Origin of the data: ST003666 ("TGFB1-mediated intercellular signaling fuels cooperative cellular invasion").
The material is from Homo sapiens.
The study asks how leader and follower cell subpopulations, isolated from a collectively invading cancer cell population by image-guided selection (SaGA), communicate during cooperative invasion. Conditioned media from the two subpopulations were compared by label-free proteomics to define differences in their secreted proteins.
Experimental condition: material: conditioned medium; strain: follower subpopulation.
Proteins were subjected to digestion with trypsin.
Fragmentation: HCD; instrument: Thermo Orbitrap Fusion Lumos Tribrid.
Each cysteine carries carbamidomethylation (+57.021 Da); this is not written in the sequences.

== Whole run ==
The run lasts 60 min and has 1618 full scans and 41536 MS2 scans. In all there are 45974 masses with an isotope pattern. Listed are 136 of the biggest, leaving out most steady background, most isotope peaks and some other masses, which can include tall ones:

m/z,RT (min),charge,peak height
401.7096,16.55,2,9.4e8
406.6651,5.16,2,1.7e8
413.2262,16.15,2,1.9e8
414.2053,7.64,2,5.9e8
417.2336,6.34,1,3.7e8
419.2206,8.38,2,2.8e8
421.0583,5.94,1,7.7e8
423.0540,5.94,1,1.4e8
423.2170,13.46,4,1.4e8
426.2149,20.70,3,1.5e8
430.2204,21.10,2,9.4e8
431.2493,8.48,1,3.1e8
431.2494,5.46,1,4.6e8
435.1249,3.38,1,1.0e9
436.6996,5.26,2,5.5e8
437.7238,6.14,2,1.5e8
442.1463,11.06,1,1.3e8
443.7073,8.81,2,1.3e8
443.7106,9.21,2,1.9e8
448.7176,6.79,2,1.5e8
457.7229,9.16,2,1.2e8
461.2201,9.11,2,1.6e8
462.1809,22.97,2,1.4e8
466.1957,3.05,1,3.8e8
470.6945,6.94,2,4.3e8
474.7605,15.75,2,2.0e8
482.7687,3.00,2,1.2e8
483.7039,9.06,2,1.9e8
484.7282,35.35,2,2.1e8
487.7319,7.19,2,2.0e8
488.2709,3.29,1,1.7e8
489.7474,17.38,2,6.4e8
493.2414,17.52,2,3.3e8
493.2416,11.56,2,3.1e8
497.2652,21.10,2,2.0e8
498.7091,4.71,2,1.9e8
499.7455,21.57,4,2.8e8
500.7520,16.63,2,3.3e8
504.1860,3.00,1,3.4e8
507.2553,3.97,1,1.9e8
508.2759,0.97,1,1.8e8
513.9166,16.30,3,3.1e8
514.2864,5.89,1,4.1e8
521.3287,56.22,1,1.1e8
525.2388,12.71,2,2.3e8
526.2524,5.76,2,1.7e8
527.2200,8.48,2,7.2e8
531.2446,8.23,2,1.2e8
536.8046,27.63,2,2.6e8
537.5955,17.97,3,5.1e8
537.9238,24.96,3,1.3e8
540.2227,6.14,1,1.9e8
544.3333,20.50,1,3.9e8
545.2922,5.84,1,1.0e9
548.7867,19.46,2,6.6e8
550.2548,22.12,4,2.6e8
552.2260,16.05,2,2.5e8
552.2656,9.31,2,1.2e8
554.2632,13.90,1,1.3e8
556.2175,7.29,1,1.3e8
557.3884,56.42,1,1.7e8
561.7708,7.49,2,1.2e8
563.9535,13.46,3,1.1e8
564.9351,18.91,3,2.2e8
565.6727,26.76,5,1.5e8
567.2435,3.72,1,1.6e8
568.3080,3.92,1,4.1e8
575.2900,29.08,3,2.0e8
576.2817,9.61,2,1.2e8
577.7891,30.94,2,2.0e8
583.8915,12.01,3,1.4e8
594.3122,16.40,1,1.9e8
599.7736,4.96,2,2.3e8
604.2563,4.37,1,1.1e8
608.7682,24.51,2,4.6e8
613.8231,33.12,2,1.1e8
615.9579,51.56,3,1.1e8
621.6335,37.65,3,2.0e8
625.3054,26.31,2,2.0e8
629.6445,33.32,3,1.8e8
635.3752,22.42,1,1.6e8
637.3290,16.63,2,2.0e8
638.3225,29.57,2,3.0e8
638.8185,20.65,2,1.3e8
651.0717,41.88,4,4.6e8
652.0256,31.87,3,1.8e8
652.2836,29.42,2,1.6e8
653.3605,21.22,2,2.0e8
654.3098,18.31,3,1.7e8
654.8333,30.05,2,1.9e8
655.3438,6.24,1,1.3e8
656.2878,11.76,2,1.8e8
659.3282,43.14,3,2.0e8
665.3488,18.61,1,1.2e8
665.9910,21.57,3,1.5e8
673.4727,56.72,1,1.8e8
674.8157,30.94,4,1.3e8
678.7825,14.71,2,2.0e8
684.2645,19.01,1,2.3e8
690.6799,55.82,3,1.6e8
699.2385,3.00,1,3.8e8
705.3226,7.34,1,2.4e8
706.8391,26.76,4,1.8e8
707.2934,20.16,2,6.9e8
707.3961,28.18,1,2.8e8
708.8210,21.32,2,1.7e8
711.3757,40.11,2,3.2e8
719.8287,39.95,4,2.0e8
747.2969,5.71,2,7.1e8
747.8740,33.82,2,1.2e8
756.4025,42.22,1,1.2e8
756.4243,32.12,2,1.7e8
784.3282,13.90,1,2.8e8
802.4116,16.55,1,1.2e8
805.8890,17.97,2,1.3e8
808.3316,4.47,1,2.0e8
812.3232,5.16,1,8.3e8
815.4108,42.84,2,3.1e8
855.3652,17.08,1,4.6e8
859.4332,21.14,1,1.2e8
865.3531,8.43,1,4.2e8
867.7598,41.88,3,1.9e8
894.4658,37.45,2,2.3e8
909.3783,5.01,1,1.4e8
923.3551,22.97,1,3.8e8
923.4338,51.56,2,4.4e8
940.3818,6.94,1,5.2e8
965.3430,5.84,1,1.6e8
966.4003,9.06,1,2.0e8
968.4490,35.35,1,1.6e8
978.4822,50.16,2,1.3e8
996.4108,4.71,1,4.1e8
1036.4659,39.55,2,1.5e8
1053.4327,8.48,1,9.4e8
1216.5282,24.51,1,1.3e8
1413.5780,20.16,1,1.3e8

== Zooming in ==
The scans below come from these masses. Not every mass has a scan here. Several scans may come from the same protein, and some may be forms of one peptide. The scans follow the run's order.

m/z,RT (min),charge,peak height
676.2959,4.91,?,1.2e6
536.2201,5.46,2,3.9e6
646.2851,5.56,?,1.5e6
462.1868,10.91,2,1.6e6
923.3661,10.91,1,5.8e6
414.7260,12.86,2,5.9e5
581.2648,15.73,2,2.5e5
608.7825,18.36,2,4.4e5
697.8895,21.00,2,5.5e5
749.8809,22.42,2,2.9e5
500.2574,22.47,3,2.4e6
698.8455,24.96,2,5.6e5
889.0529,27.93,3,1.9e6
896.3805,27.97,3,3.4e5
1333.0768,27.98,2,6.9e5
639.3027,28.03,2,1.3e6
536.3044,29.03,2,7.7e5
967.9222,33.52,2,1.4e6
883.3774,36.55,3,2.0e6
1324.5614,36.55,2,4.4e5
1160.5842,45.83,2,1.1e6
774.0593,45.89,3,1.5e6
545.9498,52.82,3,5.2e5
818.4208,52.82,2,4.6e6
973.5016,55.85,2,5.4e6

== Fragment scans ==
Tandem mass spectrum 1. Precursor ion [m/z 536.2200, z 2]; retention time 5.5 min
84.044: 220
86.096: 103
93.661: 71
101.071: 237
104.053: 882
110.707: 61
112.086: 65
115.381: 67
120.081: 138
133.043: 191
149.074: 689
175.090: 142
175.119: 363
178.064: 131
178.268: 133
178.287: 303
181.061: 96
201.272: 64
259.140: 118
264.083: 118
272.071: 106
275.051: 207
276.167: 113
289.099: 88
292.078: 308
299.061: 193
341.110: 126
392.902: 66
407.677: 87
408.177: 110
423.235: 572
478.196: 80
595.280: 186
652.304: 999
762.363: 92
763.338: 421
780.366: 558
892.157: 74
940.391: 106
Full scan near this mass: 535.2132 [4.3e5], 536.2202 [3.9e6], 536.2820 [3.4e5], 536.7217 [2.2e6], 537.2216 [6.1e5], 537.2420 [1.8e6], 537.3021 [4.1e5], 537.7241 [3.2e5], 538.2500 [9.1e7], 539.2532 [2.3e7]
What each peak is: 84.044 is imm(Q-NH3), 101.071 is imm(Q), 104.053 is imm(M), 112.086 is imm(R-NH3), 120.081 is imm(F), 133.043 is imm(C(cam)), 175.119 is y1, 259.140 is y2-NH3, 264.083 is a2, 276.167 is y2, 289.099 is internal-CQ, 292.078 is b2, 423.235 is y3, 595.280 is y5, 652.304 is y6, 763.338 is y7-NH3, 780.366 is y7, 940.391 is y8
First choice: MCQGGDFTR
Confidence: confident, 99%
Competing matches: none found
From: Peptidyl-prolyl cis-trans isomerase A (PPIA, P62937) (or a close relative)

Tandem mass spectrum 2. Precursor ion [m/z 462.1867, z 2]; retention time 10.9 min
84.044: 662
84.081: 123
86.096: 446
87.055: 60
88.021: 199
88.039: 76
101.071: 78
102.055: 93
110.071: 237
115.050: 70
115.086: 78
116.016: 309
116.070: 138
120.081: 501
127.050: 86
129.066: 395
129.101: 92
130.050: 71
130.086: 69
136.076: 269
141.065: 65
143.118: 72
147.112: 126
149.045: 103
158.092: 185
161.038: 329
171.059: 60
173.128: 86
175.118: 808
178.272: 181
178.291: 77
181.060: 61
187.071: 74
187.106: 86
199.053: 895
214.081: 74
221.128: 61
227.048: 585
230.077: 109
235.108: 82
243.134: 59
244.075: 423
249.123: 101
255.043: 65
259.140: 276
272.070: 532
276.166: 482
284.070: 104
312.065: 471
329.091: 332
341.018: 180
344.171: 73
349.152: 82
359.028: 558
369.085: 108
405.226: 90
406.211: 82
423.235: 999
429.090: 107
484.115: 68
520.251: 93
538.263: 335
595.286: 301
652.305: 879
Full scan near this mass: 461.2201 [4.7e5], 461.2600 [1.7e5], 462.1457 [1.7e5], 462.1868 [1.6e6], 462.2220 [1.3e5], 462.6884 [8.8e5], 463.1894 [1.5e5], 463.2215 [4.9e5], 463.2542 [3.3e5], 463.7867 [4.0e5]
Against scan 1, this peptide measures about 148.07 Da lighter. The peaks in common include scan 1's y1, y2, y3, y5 and y6.
What each peak is: 87.055 is internal-GG-CO, 88.039 is imm(D), 115.050 is internal-GG, 120.081 is imm(F), 158.092 is y1-NH3, 175.118 is y1, 221.128 is internal-FT-CO, 230.077 is internal-GGD, 244.075 is a2, 249.123 is internal-FT, 255.043 is b2-NH3, 259.140 is y2-NH3, 272.070 is b2, 276.166 is y2, 312.065 is b3-NH3, 329.091 is b3, 369.085 is b4-NH3, 405.226 is y3-H2O, 406.211 is y3-NH3, 423.235 is y3, 484.115 is b5-NH3, 520.251 is y4-H2O, 538.263 is y4, 595.286 is y5, 652.305 is y6
First choice: CQ[Ammonia-loss]GGDFTR
Confidence: fairly confident, 90%
Competing matches: none found
From: Peptidyl-prolyl cis-trans isomerase A (PPIA, P62937) (or a close relative)

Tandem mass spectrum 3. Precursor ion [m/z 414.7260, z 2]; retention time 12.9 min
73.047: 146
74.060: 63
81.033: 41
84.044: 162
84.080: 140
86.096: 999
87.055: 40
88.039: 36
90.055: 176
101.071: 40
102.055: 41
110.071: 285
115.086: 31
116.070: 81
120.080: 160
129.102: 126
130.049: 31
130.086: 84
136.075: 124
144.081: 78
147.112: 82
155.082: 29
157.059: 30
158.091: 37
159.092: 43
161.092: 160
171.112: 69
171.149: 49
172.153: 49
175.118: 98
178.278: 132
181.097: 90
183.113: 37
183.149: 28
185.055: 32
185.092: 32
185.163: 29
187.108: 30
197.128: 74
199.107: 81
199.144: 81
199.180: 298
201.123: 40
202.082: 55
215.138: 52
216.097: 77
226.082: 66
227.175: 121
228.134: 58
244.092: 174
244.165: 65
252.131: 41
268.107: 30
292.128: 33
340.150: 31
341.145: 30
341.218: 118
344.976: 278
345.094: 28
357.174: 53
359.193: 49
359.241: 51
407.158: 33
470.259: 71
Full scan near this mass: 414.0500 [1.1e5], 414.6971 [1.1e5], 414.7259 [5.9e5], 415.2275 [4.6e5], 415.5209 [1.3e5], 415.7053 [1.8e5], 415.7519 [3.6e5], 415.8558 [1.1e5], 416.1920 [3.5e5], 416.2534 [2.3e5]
What each peak is: 74.060 is imm(T), 84.044 is imm(E-H2O), 86.096 is imm(L/I), 87.055 is imm(N), 90.055 is y1, 102.055 is imm(E), 161.092 is y2, 199.180 is a2, 227.175 is b2, 341.145 is internal-NEP, 341.218 is b3, 357.174 is internal-INE, 359.193 is y4, 470.259 is b4
First choice: IINEPTAA
Confidence: tentative, 45%
Competing matches: none found
From: Heat shock cognate 71 kDa protein (HSPA8, P11142) (or a close relative), if the peptide is right

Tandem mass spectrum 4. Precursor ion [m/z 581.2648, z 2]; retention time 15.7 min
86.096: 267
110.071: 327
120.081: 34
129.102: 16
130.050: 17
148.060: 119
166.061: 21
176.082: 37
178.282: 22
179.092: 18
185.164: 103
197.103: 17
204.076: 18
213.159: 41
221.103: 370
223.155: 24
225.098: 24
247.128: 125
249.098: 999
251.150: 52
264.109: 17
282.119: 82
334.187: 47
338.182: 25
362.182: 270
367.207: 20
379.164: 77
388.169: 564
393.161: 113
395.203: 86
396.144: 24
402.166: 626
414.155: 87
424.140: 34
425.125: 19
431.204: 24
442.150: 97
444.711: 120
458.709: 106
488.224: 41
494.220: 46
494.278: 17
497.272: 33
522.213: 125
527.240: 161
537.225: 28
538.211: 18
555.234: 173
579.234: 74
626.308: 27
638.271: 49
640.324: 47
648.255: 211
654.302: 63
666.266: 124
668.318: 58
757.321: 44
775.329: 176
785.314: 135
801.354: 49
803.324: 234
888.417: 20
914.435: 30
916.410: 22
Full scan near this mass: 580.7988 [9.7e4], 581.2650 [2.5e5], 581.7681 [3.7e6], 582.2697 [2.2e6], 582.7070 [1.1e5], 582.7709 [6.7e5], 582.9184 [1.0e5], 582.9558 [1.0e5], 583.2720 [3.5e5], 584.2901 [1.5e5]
What each peak is: 120.081 is imm(F), 130.050 is y1-H2O, 148.060 is y1, 247.128 is y2, 379.164 is b6²⁺, 757.321 is b6
First choice: KAYSFCGTVE
Confidence: doubtful, 25%
Competing matches: none found
From: Ribosomal protein S6 kinase alpha-1 (RPS6KA1, Q15418) (or a close relative), if the peptide is right

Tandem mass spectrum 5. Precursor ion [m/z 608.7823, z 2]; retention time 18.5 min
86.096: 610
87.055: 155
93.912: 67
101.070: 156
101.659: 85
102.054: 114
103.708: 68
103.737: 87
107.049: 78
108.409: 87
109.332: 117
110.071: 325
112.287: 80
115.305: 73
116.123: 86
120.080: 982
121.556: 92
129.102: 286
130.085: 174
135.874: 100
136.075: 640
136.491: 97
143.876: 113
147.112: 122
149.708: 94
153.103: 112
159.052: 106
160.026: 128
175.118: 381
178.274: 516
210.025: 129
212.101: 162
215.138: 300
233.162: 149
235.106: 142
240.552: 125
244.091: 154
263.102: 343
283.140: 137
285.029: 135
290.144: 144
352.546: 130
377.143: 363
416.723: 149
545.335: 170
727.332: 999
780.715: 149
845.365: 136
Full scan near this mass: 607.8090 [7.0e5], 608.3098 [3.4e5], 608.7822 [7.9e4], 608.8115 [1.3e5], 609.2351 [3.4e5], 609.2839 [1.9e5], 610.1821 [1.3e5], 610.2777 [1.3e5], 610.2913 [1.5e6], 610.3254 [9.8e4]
What each peak is: 86.096 is imm(L/I), 87.055 is imm(N), 102.054 is imm(E), 120.080 is imm(F), 175.118 is y1, 235.106 is a2, 263.102 is b2, 290.144 is y2, 377.143 is b3, 727.332 is y6
First choice: FDNLPNPEDR
Confidence: confident, 98%
Competing matches: none found
From: Serotransferrin (TF, Q29443, Bos taurus), a common contaminant

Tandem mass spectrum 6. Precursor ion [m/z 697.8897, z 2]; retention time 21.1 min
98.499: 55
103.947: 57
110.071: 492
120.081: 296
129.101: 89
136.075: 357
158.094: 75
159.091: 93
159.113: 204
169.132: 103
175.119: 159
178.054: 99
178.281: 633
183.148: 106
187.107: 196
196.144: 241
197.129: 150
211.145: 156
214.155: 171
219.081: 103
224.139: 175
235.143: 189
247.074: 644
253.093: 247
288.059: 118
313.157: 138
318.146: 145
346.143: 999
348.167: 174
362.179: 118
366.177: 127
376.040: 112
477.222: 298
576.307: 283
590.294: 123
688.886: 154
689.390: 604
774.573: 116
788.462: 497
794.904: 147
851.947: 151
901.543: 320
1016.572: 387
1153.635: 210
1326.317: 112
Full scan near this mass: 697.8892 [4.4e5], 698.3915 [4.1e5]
What each peak is: 110.071 is imm(H), 158.094 is y1-NH3, 175.119 is y1, 214.155 is a2, 224.139 is b2-H2O, 362.179 is b3-NH3, 366.177 is internal-IHD, 576.307 is y6, 590.294 is b5-NH3, 688.886 is prec-H2O²⁺, 689.390 is y7, 788.462 is y8, 901.543 is y9, 1016.572 is y10, 1153.635 is y11
First choice: QIHDLVLVGGSTR
Confidence: tentative, 50%
Competing matches: QIHDIVLVGGSTR, tentative, 50%
The I/L forms fit the peaks equally well.
From: Heat shock cognate 71 kDa protein (HSPA8, P11142) (or a close relative)

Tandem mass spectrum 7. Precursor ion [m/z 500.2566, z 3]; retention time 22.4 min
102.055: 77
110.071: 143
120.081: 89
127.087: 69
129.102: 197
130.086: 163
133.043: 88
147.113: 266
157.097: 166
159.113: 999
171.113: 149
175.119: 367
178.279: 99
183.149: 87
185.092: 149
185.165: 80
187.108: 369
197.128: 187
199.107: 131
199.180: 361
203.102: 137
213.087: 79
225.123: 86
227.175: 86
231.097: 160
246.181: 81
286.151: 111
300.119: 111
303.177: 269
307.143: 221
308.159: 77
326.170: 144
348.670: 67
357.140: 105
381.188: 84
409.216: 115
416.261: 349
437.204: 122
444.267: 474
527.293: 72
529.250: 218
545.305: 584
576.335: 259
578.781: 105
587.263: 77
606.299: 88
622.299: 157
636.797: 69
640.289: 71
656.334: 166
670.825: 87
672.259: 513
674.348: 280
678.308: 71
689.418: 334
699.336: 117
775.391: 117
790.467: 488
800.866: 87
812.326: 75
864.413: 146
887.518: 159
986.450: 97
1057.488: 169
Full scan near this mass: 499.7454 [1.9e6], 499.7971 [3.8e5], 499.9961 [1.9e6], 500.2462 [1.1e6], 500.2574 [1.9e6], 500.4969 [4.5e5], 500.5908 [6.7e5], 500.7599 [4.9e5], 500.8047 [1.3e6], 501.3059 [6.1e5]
What each peak is: 102.055 is imm(E), 110.071 is imm(H), 129.102 is y1-H2O, 130.086 is y1-NH3, 133.043 is imm(C(cam)), 147.113 is y1, 199.180 is a2, 227.175 is b2, 307.143 is y2, 587.263 is y10²⁺, 636.797 is y11²⁺, 678.308 is y5, 864.413 is y7
First choice: IIVDGHSVEELCK
Confidence: fairly confident, 90%
Competing matches: none found
From: Transketolase (TKT, P29401)

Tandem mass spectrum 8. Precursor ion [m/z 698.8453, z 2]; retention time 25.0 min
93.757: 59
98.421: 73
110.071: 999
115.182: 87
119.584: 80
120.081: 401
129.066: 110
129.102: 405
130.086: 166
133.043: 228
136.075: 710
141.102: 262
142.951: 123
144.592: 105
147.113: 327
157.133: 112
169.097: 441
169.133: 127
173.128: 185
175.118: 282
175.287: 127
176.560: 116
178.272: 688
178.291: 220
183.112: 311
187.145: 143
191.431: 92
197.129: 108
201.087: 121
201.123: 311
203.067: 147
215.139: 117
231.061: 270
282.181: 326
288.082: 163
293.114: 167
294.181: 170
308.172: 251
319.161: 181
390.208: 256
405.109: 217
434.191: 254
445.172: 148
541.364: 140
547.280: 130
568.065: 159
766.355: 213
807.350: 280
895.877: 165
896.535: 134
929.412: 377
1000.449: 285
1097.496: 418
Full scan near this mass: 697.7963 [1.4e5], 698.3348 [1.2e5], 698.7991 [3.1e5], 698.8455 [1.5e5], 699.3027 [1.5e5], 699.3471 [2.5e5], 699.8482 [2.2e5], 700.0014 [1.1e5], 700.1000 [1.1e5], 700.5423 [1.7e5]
What each peak is: 120.081 is imm(F), 136.075 is imm(Y), 173.128 is a2, 175.118 is y1, 183.112 is b2-H2O, 201.123 is b2, 282.181 is b3-H2O, 390.208 is y3, 766.355 is y6, 929.412 is y7, 1000.449 is y8, 1097.496 is y9
First choice: VTVPAYFNDSQR
Confidence: confident, 99%
Competing matches: none found
From: Heat shock cognate 71 kDa protein (HSPA8, P11142)

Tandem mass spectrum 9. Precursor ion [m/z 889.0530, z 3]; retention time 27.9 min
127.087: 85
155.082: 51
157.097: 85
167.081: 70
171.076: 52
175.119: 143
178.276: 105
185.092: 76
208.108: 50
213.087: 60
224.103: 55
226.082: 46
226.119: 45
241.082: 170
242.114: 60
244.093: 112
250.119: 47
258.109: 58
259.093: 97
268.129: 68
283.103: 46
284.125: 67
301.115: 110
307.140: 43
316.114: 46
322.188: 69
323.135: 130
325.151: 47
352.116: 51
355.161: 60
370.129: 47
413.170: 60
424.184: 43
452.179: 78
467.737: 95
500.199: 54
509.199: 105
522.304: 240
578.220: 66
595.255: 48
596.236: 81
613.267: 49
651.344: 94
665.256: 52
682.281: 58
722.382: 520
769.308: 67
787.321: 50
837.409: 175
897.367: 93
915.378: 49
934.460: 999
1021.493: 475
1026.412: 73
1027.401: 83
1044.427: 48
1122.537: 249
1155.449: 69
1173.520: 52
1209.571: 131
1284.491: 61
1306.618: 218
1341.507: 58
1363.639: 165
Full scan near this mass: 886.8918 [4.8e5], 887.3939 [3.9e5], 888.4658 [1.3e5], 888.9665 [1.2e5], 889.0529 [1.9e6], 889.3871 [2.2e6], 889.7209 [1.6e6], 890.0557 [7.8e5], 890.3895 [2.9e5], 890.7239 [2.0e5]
What each peak is: 127.087 is internal-GP-CO, 155.082 is internal-GP, 157.097 is internal-PS-CO, 167.081 is internal-PS-H2O, 175.119 is y1, 185.092 is internal-PS, 208.108 is b2-H2O, 213.087 is internal-PD, 224.103 is internal-GPS-H2O, 226.082 is internal-NE-H2O, 226.119 is b2, 241.082 is internal-EE-H2O, 242.114 is internal-GPS, 244.093 is internal-NE, 258.109 is internal-QE, 259.093 is internal-EE, 283.103 is internal-NEG-H2O, 284.125 is internal-EGP, 301.115 is internal-NEG, 316.114 is internal-EEG, 322.188 is y2, 323.135 is b3-NH3, 452.179 is b4-NH3, 467.737 is y8²⁺, 500.199 is internal-PDAES, 509.199 is b5-NH3, 522.304 is y4, 595.255 is b6-H2O, 596.236 is b6-NH3, 613.267 is b6, 651.344 is y5, 682.281 is b7-H2O, 722.382 is y6, 769.308 is b8-H2O, 787.321 is b8, 837.409 is y7, 897.367 is b9-H2O, 915.378 is b9, 934.460 is y8, 1021.493 is y9, 1026.412 is b10-H2O, 1027.401 is b10-NH3, 1044.427 is b10, 1122.537 is y10, 1155.449 is b11-H2O, 1209.571 is y11, 1284.491 is b12-H2O, 1306.618 is y12, 1341.507 is b13-H2O, 1363.639 is y13
First choice: QPNEGSSSQEEEGPSTSPDAESLFR
Confidence: confident, 99%
Competing matches: none found
From: Melanoma-associated antigen 4 (MAGEA4, P43358)

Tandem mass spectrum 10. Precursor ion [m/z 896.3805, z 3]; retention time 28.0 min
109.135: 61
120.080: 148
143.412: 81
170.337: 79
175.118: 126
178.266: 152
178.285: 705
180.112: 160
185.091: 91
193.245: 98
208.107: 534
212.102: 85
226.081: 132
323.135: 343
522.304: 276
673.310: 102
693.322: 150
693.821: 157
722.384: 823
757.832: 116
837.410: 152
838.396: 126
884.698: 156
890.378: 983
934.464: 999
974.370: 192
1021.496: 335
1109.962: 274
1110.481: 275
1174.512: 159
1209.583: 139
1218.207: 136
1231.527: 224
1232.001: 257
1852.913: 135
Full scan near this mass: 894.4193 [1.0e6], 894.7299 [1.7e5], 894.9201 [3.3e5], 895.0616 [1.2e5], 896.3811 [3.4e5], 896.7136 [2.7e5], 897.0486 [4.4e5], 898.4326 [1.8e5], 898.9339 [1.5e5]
What each peak is: 120.080 is imm(F), 175.118 is y1, 185.091 is internal-PS, 208.107 is b2-H2O, 212.102 is internal-PN, 323.135 is b3-NH3, 522.304 is y4, 673.310 is y13-H2O²⁺, 722.384 is y6, 757.832 is y14²⁺, 837.410 is y7, 890.378 is prec-H2O³⁺, 934.464 is y8, 1021.496 is y9, 1109.962 is y21²⁺, 1174.512 is y22²⁺, 1209.583 is y11, 1231.527 is y23²⁺
First choice: QPNEGSSSQEEEGPSTSPDAESLFR plus a sodium ion in place of a proton (+21.982 Da), site not determined
Confidence: tentative, 40%
Competing matches: none found
From: Melanoma-associated antigen 4 (MAGEA4, P43358), if the peptide is right

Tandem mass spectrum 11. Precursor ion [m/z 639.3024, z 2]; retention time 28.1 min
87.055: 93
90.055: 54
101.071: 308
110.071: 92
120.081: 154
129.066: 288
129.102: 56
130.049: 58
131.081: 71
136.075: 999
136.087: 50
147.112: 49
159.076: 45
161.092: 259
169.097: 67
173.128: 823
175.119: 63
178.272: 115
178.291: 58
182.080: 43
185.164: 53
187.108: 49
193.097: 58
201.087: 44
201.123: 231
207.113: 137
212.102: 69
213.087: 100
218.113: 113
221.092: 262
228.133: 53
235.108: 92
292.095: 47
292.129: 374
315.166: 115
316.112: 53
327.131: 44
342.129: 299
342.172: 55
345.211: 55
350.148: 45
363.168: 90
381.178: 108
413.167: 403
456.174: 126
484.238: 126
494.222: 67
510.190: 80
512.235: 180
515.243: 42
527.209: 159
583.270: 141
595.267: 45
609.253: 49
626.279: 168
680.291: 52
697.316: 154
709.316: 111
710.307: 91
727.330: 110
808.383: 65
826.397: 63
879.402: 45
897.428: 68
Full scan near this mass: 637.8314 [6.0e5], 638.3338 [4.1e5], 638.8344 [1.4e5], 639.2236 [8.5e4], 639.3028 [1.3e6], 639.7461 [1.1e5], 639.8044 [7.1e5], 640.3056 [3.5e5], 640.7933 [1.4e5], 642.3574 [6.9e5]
What each peak is: 87.055 is imm(N), 90.055 is y1, 136.075 is imm(Y), 161.092 is y2, 173.128 is a2, 201.123 is b2, 218.113 is y3, 292.129 is internal-AYG, 315.166 is b3, 316.112 is internal-DEA, 327.131 is internal-NPD, 342.129 is internal-PDE, 363.168 is y4-H2O, 381.178 is y4, 413.167 is internal-PDEA, 456.174 is internal-NPDE, 512.235 is internal-PDEAV, 583.270 is internal-PDEAVA, 709.316 is b7-H2O, 727.330 is b7, 808.383 is b8-H2O, 826.397 is b8, 897.428 is b9
First choice: SINPDEAVAYGAA
Confidence: confident, 99%
Competing matches: none found
From: Heat shock cognate 71 kDa protein (HSPA8, P11142) (or a close relative)

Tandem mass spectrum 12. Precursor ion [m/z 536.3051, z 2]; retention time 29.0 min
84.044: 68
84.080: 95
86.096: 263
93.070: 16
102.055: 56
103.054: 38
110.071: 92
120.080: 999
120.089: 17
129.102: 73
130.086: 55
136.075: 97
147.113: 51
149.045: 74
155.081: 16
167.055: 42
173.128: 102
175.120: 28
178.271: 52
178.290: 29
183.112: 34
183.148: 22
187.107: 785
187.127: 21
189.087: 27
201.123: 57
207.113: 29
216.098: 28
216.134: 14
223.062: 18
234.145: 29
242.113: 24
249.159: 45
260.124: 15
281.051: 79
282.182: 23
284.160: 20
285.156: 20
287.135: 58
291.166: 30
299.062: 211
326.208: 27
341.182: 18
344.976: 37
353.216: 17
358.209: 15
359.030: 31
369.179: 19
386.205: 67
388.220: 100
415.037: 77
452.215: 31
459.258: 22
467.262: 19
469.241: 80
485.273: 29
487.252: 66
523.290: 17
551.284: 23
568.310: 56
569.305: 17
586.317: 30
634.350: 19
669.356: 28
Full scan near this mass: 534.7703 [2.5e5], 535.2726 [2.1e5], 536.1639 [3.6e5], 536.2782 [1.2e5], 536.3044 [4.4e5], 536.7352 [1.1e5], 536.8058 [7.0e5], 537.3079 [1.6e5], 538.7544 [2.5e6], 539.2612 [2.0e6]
What each peak is: 173.128 is a2, 183.112 is b2-H2O, 187.107 is y2, 201.123 is b2, 284.160 is b3-H2O, 285.156 is internal-NAV, 287.135 is internal-TNA, 386.205 is internal-VTNA, 459.258 is a5, 469.241 is b5-H2O, 487.252 is b5, 568.310 is b6-H2O, 586.317 is b6
First choice: TVTNAVVTVPA
Confidence: leaning, 65%
Competing matches: none found
From: Heat shock cognate 71 kDa protein (HSPA8, P11142), if the peptide is right

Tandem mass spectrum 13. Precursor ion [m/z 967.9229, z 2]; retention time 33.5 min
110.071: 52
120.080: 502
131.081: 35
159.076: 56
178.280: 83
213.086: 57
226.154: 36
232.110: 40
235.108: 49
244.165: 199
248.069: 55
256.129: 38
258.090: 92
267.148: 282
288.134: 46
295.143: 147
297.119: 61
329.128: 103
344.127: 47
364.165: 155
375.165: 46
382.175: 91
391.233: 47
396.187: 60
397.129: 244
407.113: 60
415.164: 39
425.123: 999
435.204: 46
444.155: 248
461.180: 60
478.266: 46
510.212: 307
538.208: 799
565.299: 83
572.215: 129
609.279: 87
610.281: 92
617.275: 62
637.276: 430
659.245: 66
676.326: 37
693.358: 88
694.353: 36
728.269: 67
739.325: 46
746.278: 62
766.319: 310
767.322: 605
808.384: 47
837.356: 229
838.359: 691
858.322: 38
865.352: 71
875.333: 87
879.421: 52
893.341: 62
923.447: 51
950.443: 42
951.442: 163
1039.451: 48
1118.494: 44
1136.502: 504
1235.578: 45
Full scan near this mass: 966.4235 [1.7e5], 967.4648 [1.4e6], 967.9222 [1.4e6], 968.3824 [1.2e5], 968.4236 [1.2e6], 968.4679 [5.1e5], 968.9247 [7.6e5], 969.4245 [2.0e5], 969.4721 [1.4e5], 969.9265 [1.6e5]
What each peak is: 120.080 is imm(F), 226.154 is y2-H2O, 244.165 is y2, 267.148 is a2, 295.143 is b2, 329.128 is internal-PCA, 364.165 is b3-H2O, 382.175 is b3, 391.233 is y3, 435.204 is b4-H2O, 444.155 is internal-PCAD, 478.266 is y4, 565.299 is y5, 572.215 is internal-PCADQ, 609.279 is y11-H2O²⁺, 659.245 is internal-PCADQS, 676.326 is y6-NH3, 693.358 is y6, 808.384 is y7, 879.421 is y8, 1039.451 is y9, 1118.494 is y10-H2O, 1136.502 is y10, 1235.578 is y11
First choice: FFSASCVPCADQSSFPK
Confidence: confident, 99%
Competing matches: none found
From: Serotransferrin (TF, Q29443, Bos taurus), a common contaminant

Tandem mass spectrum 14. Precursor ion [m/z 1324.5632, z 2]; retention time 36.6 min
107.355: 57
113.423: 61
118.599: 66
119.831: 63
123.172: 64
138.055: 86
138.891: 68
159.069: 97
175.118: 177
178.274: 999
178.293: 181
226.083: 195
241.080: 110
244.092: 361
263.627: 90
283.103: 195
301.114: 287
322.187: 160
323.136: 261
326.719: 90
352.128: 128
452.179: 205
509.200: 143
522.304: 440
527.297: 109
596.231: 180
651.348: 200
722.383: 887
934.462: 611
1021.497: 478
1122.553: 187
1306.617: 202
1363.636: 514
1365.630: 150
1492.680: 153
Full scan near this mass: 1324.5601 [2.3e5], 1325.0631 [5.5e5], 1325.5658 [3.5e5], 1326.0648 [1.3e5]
Against scan 9, the neutral mass is about 17.03 Da lighter. Shared peaks include that scan's y4, y5, y6, y8, y9, y10, y12 and y13. Shifted by that mass: scan 9's b6 to 596.231.
What each peak is: 175.118 is y1, 226.083 is internal-NE-H2O, 244.092 is internal-NE, 283.103 is internal-NEG-H2O, 301.114 is internal-NEG, 322.187 is y2, 323.136 is b3, 452.179 is b4, 509.200 is b5, 522.304 is y4, 596.231 is b6, 651.348 is y5, 722.383 is y6, 934.462 is y8, 1021.497 is y9, 1122.553 is y10, 1306.617 is y12, 1363.636 is y13, 1492.680 is y14
First choice: [Gln->pyro-Glu]-QPNEGSSSQEEEGPSTSPDAESLFR
Confidence: confident, 99%
Competing matches: none found
From: Melanoma-associated antigen 4 (MAGEA4, P43358)

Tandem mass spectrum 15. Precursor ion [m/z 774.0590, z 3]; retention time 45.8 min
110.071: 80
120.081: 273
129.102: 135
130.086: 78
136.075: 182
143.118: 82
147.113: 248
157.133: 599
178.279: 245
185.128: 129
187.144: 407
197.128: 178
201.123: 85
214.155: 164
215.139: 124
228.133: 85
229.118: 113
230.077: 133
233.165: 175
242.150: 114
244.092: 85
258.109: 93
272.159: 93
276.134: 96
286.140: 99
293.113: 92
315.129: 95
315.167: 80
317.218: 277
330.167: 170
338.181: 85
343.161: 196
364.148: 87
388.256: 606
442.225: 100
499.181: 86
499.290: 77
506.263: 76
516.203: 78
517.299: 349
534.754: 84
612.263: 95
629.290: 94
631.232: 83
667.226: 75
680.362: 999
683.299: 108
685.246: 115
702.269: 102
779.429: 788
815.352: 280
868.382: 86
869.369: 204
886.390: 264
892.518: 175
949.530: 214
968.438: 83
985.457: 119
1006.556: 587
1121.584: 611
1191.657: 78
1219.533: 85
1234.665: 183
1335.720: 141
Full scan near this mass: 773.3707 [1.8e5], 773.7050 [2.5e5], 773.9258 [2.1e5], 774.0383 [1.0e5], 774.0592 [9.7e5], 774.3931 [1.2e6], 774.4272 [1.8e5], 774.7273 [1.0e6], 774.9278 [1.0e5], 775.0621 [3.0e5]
What each peak is: 129.102 is y1-H2O, 130.086 is y1-NH3, 136.075 is imm(Y), 147.113 is y1, 157.133 is a2, 185.128 is b2, 187.144 is internal-TL-CO, 197.128 is internal-TL-H2O, 201.123 is internal-IS, 215.139 is internal-TL, 228.133 is internal-GGL, 229.118 is internal-LD, 230.077 is internal-DGG, 242.150 is internal-AGL, 244.092 is internal-NE, 258.109 is internal-ADA, 272.159 is b3, 286.140 is internal-DAV, 293.113 is internal-YE, 315.129 is internal-NEA, 315.167 is internal-ISN, 317.218 is y3, 330.167 is internal-TLD, 343.161 is internal-LDGG, 364.148 is internal-YEA, 388.256 is y4, 499.290 is y5-H2O, 517.299 is y5, 612.263 is b6-NH3, 629.290 is b6, 680.362 is y6, 683.299 is b7-NH3, 779.429 is y7, 815.352 is b8, 868.382 is b9-H2O, 869.369 is b9-NH3, 886.390 is b9, 892.518 is y8, 949.530 is y9, 968.438 is b10-NH3, 985.457 is b10, 1006.556 is y10, 1121.584 is y11, 1234.665 is y12, 1335.720 is y13
First choice: AISNNEADAVTLDGGLVYEAGLK
Confidence: confident, 99%
Competing matches: none found
From: Serotransferrin (TF, Q29443, Bos taurus), a common contaminant

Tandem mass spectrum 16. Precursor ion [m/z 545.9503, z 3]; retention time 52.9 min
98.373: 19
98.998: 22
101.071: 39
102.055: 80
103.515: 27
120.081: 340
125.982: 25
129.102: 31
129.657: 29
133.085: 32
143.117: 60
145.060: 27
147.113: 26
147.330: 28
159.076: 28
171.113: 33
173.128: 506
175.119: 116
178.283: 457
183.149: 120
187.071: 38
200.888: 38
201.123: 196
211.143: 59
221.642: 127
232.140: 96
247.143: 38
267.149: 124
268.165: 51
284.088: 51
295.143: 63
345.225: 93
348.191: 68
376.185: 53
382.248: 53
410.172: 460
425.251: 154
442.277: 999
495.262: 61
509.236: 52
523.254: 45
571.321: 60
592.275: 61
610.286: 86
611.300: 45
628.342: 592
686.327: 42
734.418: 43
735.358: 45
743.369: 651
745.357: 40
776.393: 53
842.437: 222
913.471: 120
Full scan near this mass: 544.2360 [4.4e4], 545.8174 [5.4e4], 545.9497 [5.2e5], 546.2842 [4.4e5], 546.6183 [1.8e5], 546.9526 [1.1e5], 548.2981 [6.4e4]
What each peak is: 102.055 is imm(E), 120.081 is imm(F), 143.117 is internal-AV-CO, 159.076 is internal-GE-CO, 171.113 is internal-AV, 173.128 is a2, 175.119 is y1, 183.149 is internal-PL-CO, 187.071 is internal-GE, 201.123 is b2, 211.143 is internal-PL, 221.642 is y4²⁺, 232.140 is y2, 247.143 is internal-VF, 267.149 is internal-FF-CO, 268.165 is internal-PLG, 295.143 is internal-FF, 345.225 is y3, 348.191 is b3, 376.185 is internal-FDI, 410.172 is internal-FFD, 425.251 is y4-NH3, 442.277 is y4, 495.262 is b4, 509.236 is internal-VFFD, 523.254 is internal-FFDI, 571.321 is y5, 592.275 is b5-H2O, 610.286 is b5, 628.342 is y6, 743.369 is y7, 776.393 is b7-H2O, 842.437 is y8, 913.471 is y9
First choice: TVFFDIAVDGEPLGR
Confidence: confident, 99%
Competing matches: none found
From: Peptidyl-prolyl cis-trans isomerase A (PPIA, P62937)

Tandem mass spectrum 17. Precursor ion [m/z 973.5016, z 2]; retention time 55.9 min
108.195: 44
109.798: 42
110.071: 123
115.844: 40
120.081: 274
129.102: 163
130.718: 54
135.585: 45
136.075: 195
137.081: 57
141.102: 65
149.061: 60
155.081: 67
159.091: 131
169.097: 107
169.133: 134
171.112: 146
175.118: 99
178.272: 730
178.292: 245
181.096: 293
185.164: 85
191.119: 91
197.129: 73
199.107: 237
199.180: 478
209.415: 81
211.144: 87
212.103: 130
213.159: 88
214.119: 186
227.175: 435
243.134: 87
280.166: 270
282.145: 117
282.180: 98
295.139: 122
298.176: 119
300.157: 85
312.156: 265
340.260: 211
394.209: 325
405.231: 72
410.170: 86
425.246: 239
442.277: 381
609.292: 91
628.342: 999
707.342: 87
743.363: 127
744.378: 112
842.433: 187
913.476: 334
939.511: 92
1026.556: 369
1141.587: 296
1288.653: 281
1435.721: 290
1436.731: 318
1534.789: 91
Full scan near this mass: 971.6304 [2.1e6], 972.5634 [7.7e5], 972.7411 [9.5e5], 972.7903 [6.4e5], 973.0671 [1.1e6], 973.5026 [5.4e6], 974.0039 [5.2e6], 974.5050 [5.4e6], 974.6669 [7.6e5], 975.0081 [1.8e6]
Compared with scan 16, this peptide measures about 310.16 Da heavier. Recurring here: that scan's y1, y4, y6, y7, y8 and y9.
What each peak is: 120.081 is imm(F), 175.118 is y1, 214.119 is b2, 280.166 is internal-PTV-H2O, 298.176 is internal-PTV, 300.157 is internal-DIA, 394.209 is b4-H2O, 410.170 is internal-FFD, 425.246 is y4-NH3, 442.277 is y4, 628.342 is y6, 707.342 is internal-PTVFFD, 743.363 is y7, 842.433 is y8, 913.476 is y9, 1026.556 is y10, 1141.587 is y11, 1288.653 is y12, 1435.721 is y13, 1436.731 is y13 iso1, 1534.789 is y14
First choice: VNPTVFFDIAVDGEPLGR
Confidence: confident, 99%
Competing matches: none found
From: Peptidyl-prolyl cis-trans isomerase A (PPIA, P62937)

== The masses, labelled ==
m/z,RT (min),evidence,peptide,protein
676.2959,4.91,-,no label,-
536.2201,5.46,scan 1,MCQGGDFTR,PPIA (or a close relative)
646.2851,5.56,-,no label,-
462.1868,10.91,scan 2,CQ[Ammonia-loss]GGDFTR,PPIA (or a close relative)
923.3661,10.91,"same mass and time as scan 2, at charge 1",CQ[Ammonia-loss]GGDFTR,PPIA (or a close relative)
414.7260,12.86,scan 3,IINEPTAA (only a guess),"HSPA8 (or a close relative), if the peptide is right"
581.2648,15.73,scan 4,KAYSFCGTVE (only a guess),"RPS6KA1 (or a close relative), if the peptide is right"
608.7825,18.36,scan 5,FDNLPNPEDR,"TF of Bos taurus, a contaminant"
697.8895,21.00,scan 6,QIHDLVLVGGSTR (I or L uncertain),HSPA8 (or a close relative)
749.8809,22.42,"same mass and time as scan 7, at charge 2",IIVDGHSVEELCK,TKT
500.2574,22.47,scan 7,IIVDGHSVEELCK,TKT
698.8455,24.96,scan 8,VTVPAYFNDSQR,HSPA8
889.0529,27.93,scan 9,QPNEGSSSQEEEGPSTSPDAESLFR,MAGEA4
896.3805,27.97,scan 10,"QPNEGSSSQEEEGPSTSPDAESLFR and a sodium ion in place of a proton (+21.982 Da), position not fixed by the fragments (only a guess)","MAGEA4, if the peptide is right"
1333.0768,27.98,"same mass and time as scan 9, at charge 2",QPNEGSSSQEEEGPSTSPDAESLFR,MAGEA4
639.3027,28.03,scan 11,SINPDEAVAYGAA,HSPA8 (or a close relative)
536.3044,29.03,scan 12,TVTNAVVTVPA (uncertain),"HSPA8, if the peptide is right"
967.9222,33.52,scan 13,FFSASCVPCADQSSFPK,"TF of Bos taurus, a contaminant"
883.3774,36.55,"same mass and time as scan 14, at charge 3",[Gln->pyro-Glu]-QPNEGSSSQEEEGPSTSPDAESLFR,MAGEA4
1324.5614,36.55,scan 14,[Gln->pyro-Glu]-QPNEGSSSQEEEGPSTSPDAESLFR,MAGEA4
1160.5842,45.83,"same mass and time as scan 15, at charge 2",AISNNEADAVTLDGGLVYEAGLK,"TF of Bos taurus, a contaminant"
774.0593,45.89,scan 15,AISNNEADAVTLDGGLVYEAGLK,"TF of Bos taurus, a contaminant"
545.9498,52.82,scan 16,TVFFDIAVDGEPLGR,PPIA
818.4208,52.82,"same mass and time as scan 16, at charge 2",TVFFDIAVDGEPLGR,PPIA
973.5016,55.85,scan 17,VNPTVFFDIAVDGEPLGR,PPIA

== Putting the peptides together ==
- Scans 1, 2, 16 and 17: 4 peptides of Peptidyl-prolyl cis-trans isomerase A (PPIA, P62937). These scans cover residues 2-19 and 61-69 of its 165 residues. 2 of the peptides could also come from a close relative.
- Scans 5, 13 and 15: 3 peptides of Serotransferrin (TF, Q29443, Bos taurus), a common contaminant. These scans cover residues 69-91, 171-187 and 234-243 of its 704 residues.
- Scans 6, 8 and 11: 3 peptides of Heat shock cognate 71 kDa protein (HSPA8, P11142). These scans cover residues 144-155, 330-342 and 362-374 of its 646 residues. 2 of the peptides could also come from a close relative. Scans 3 and 12 may belong here too.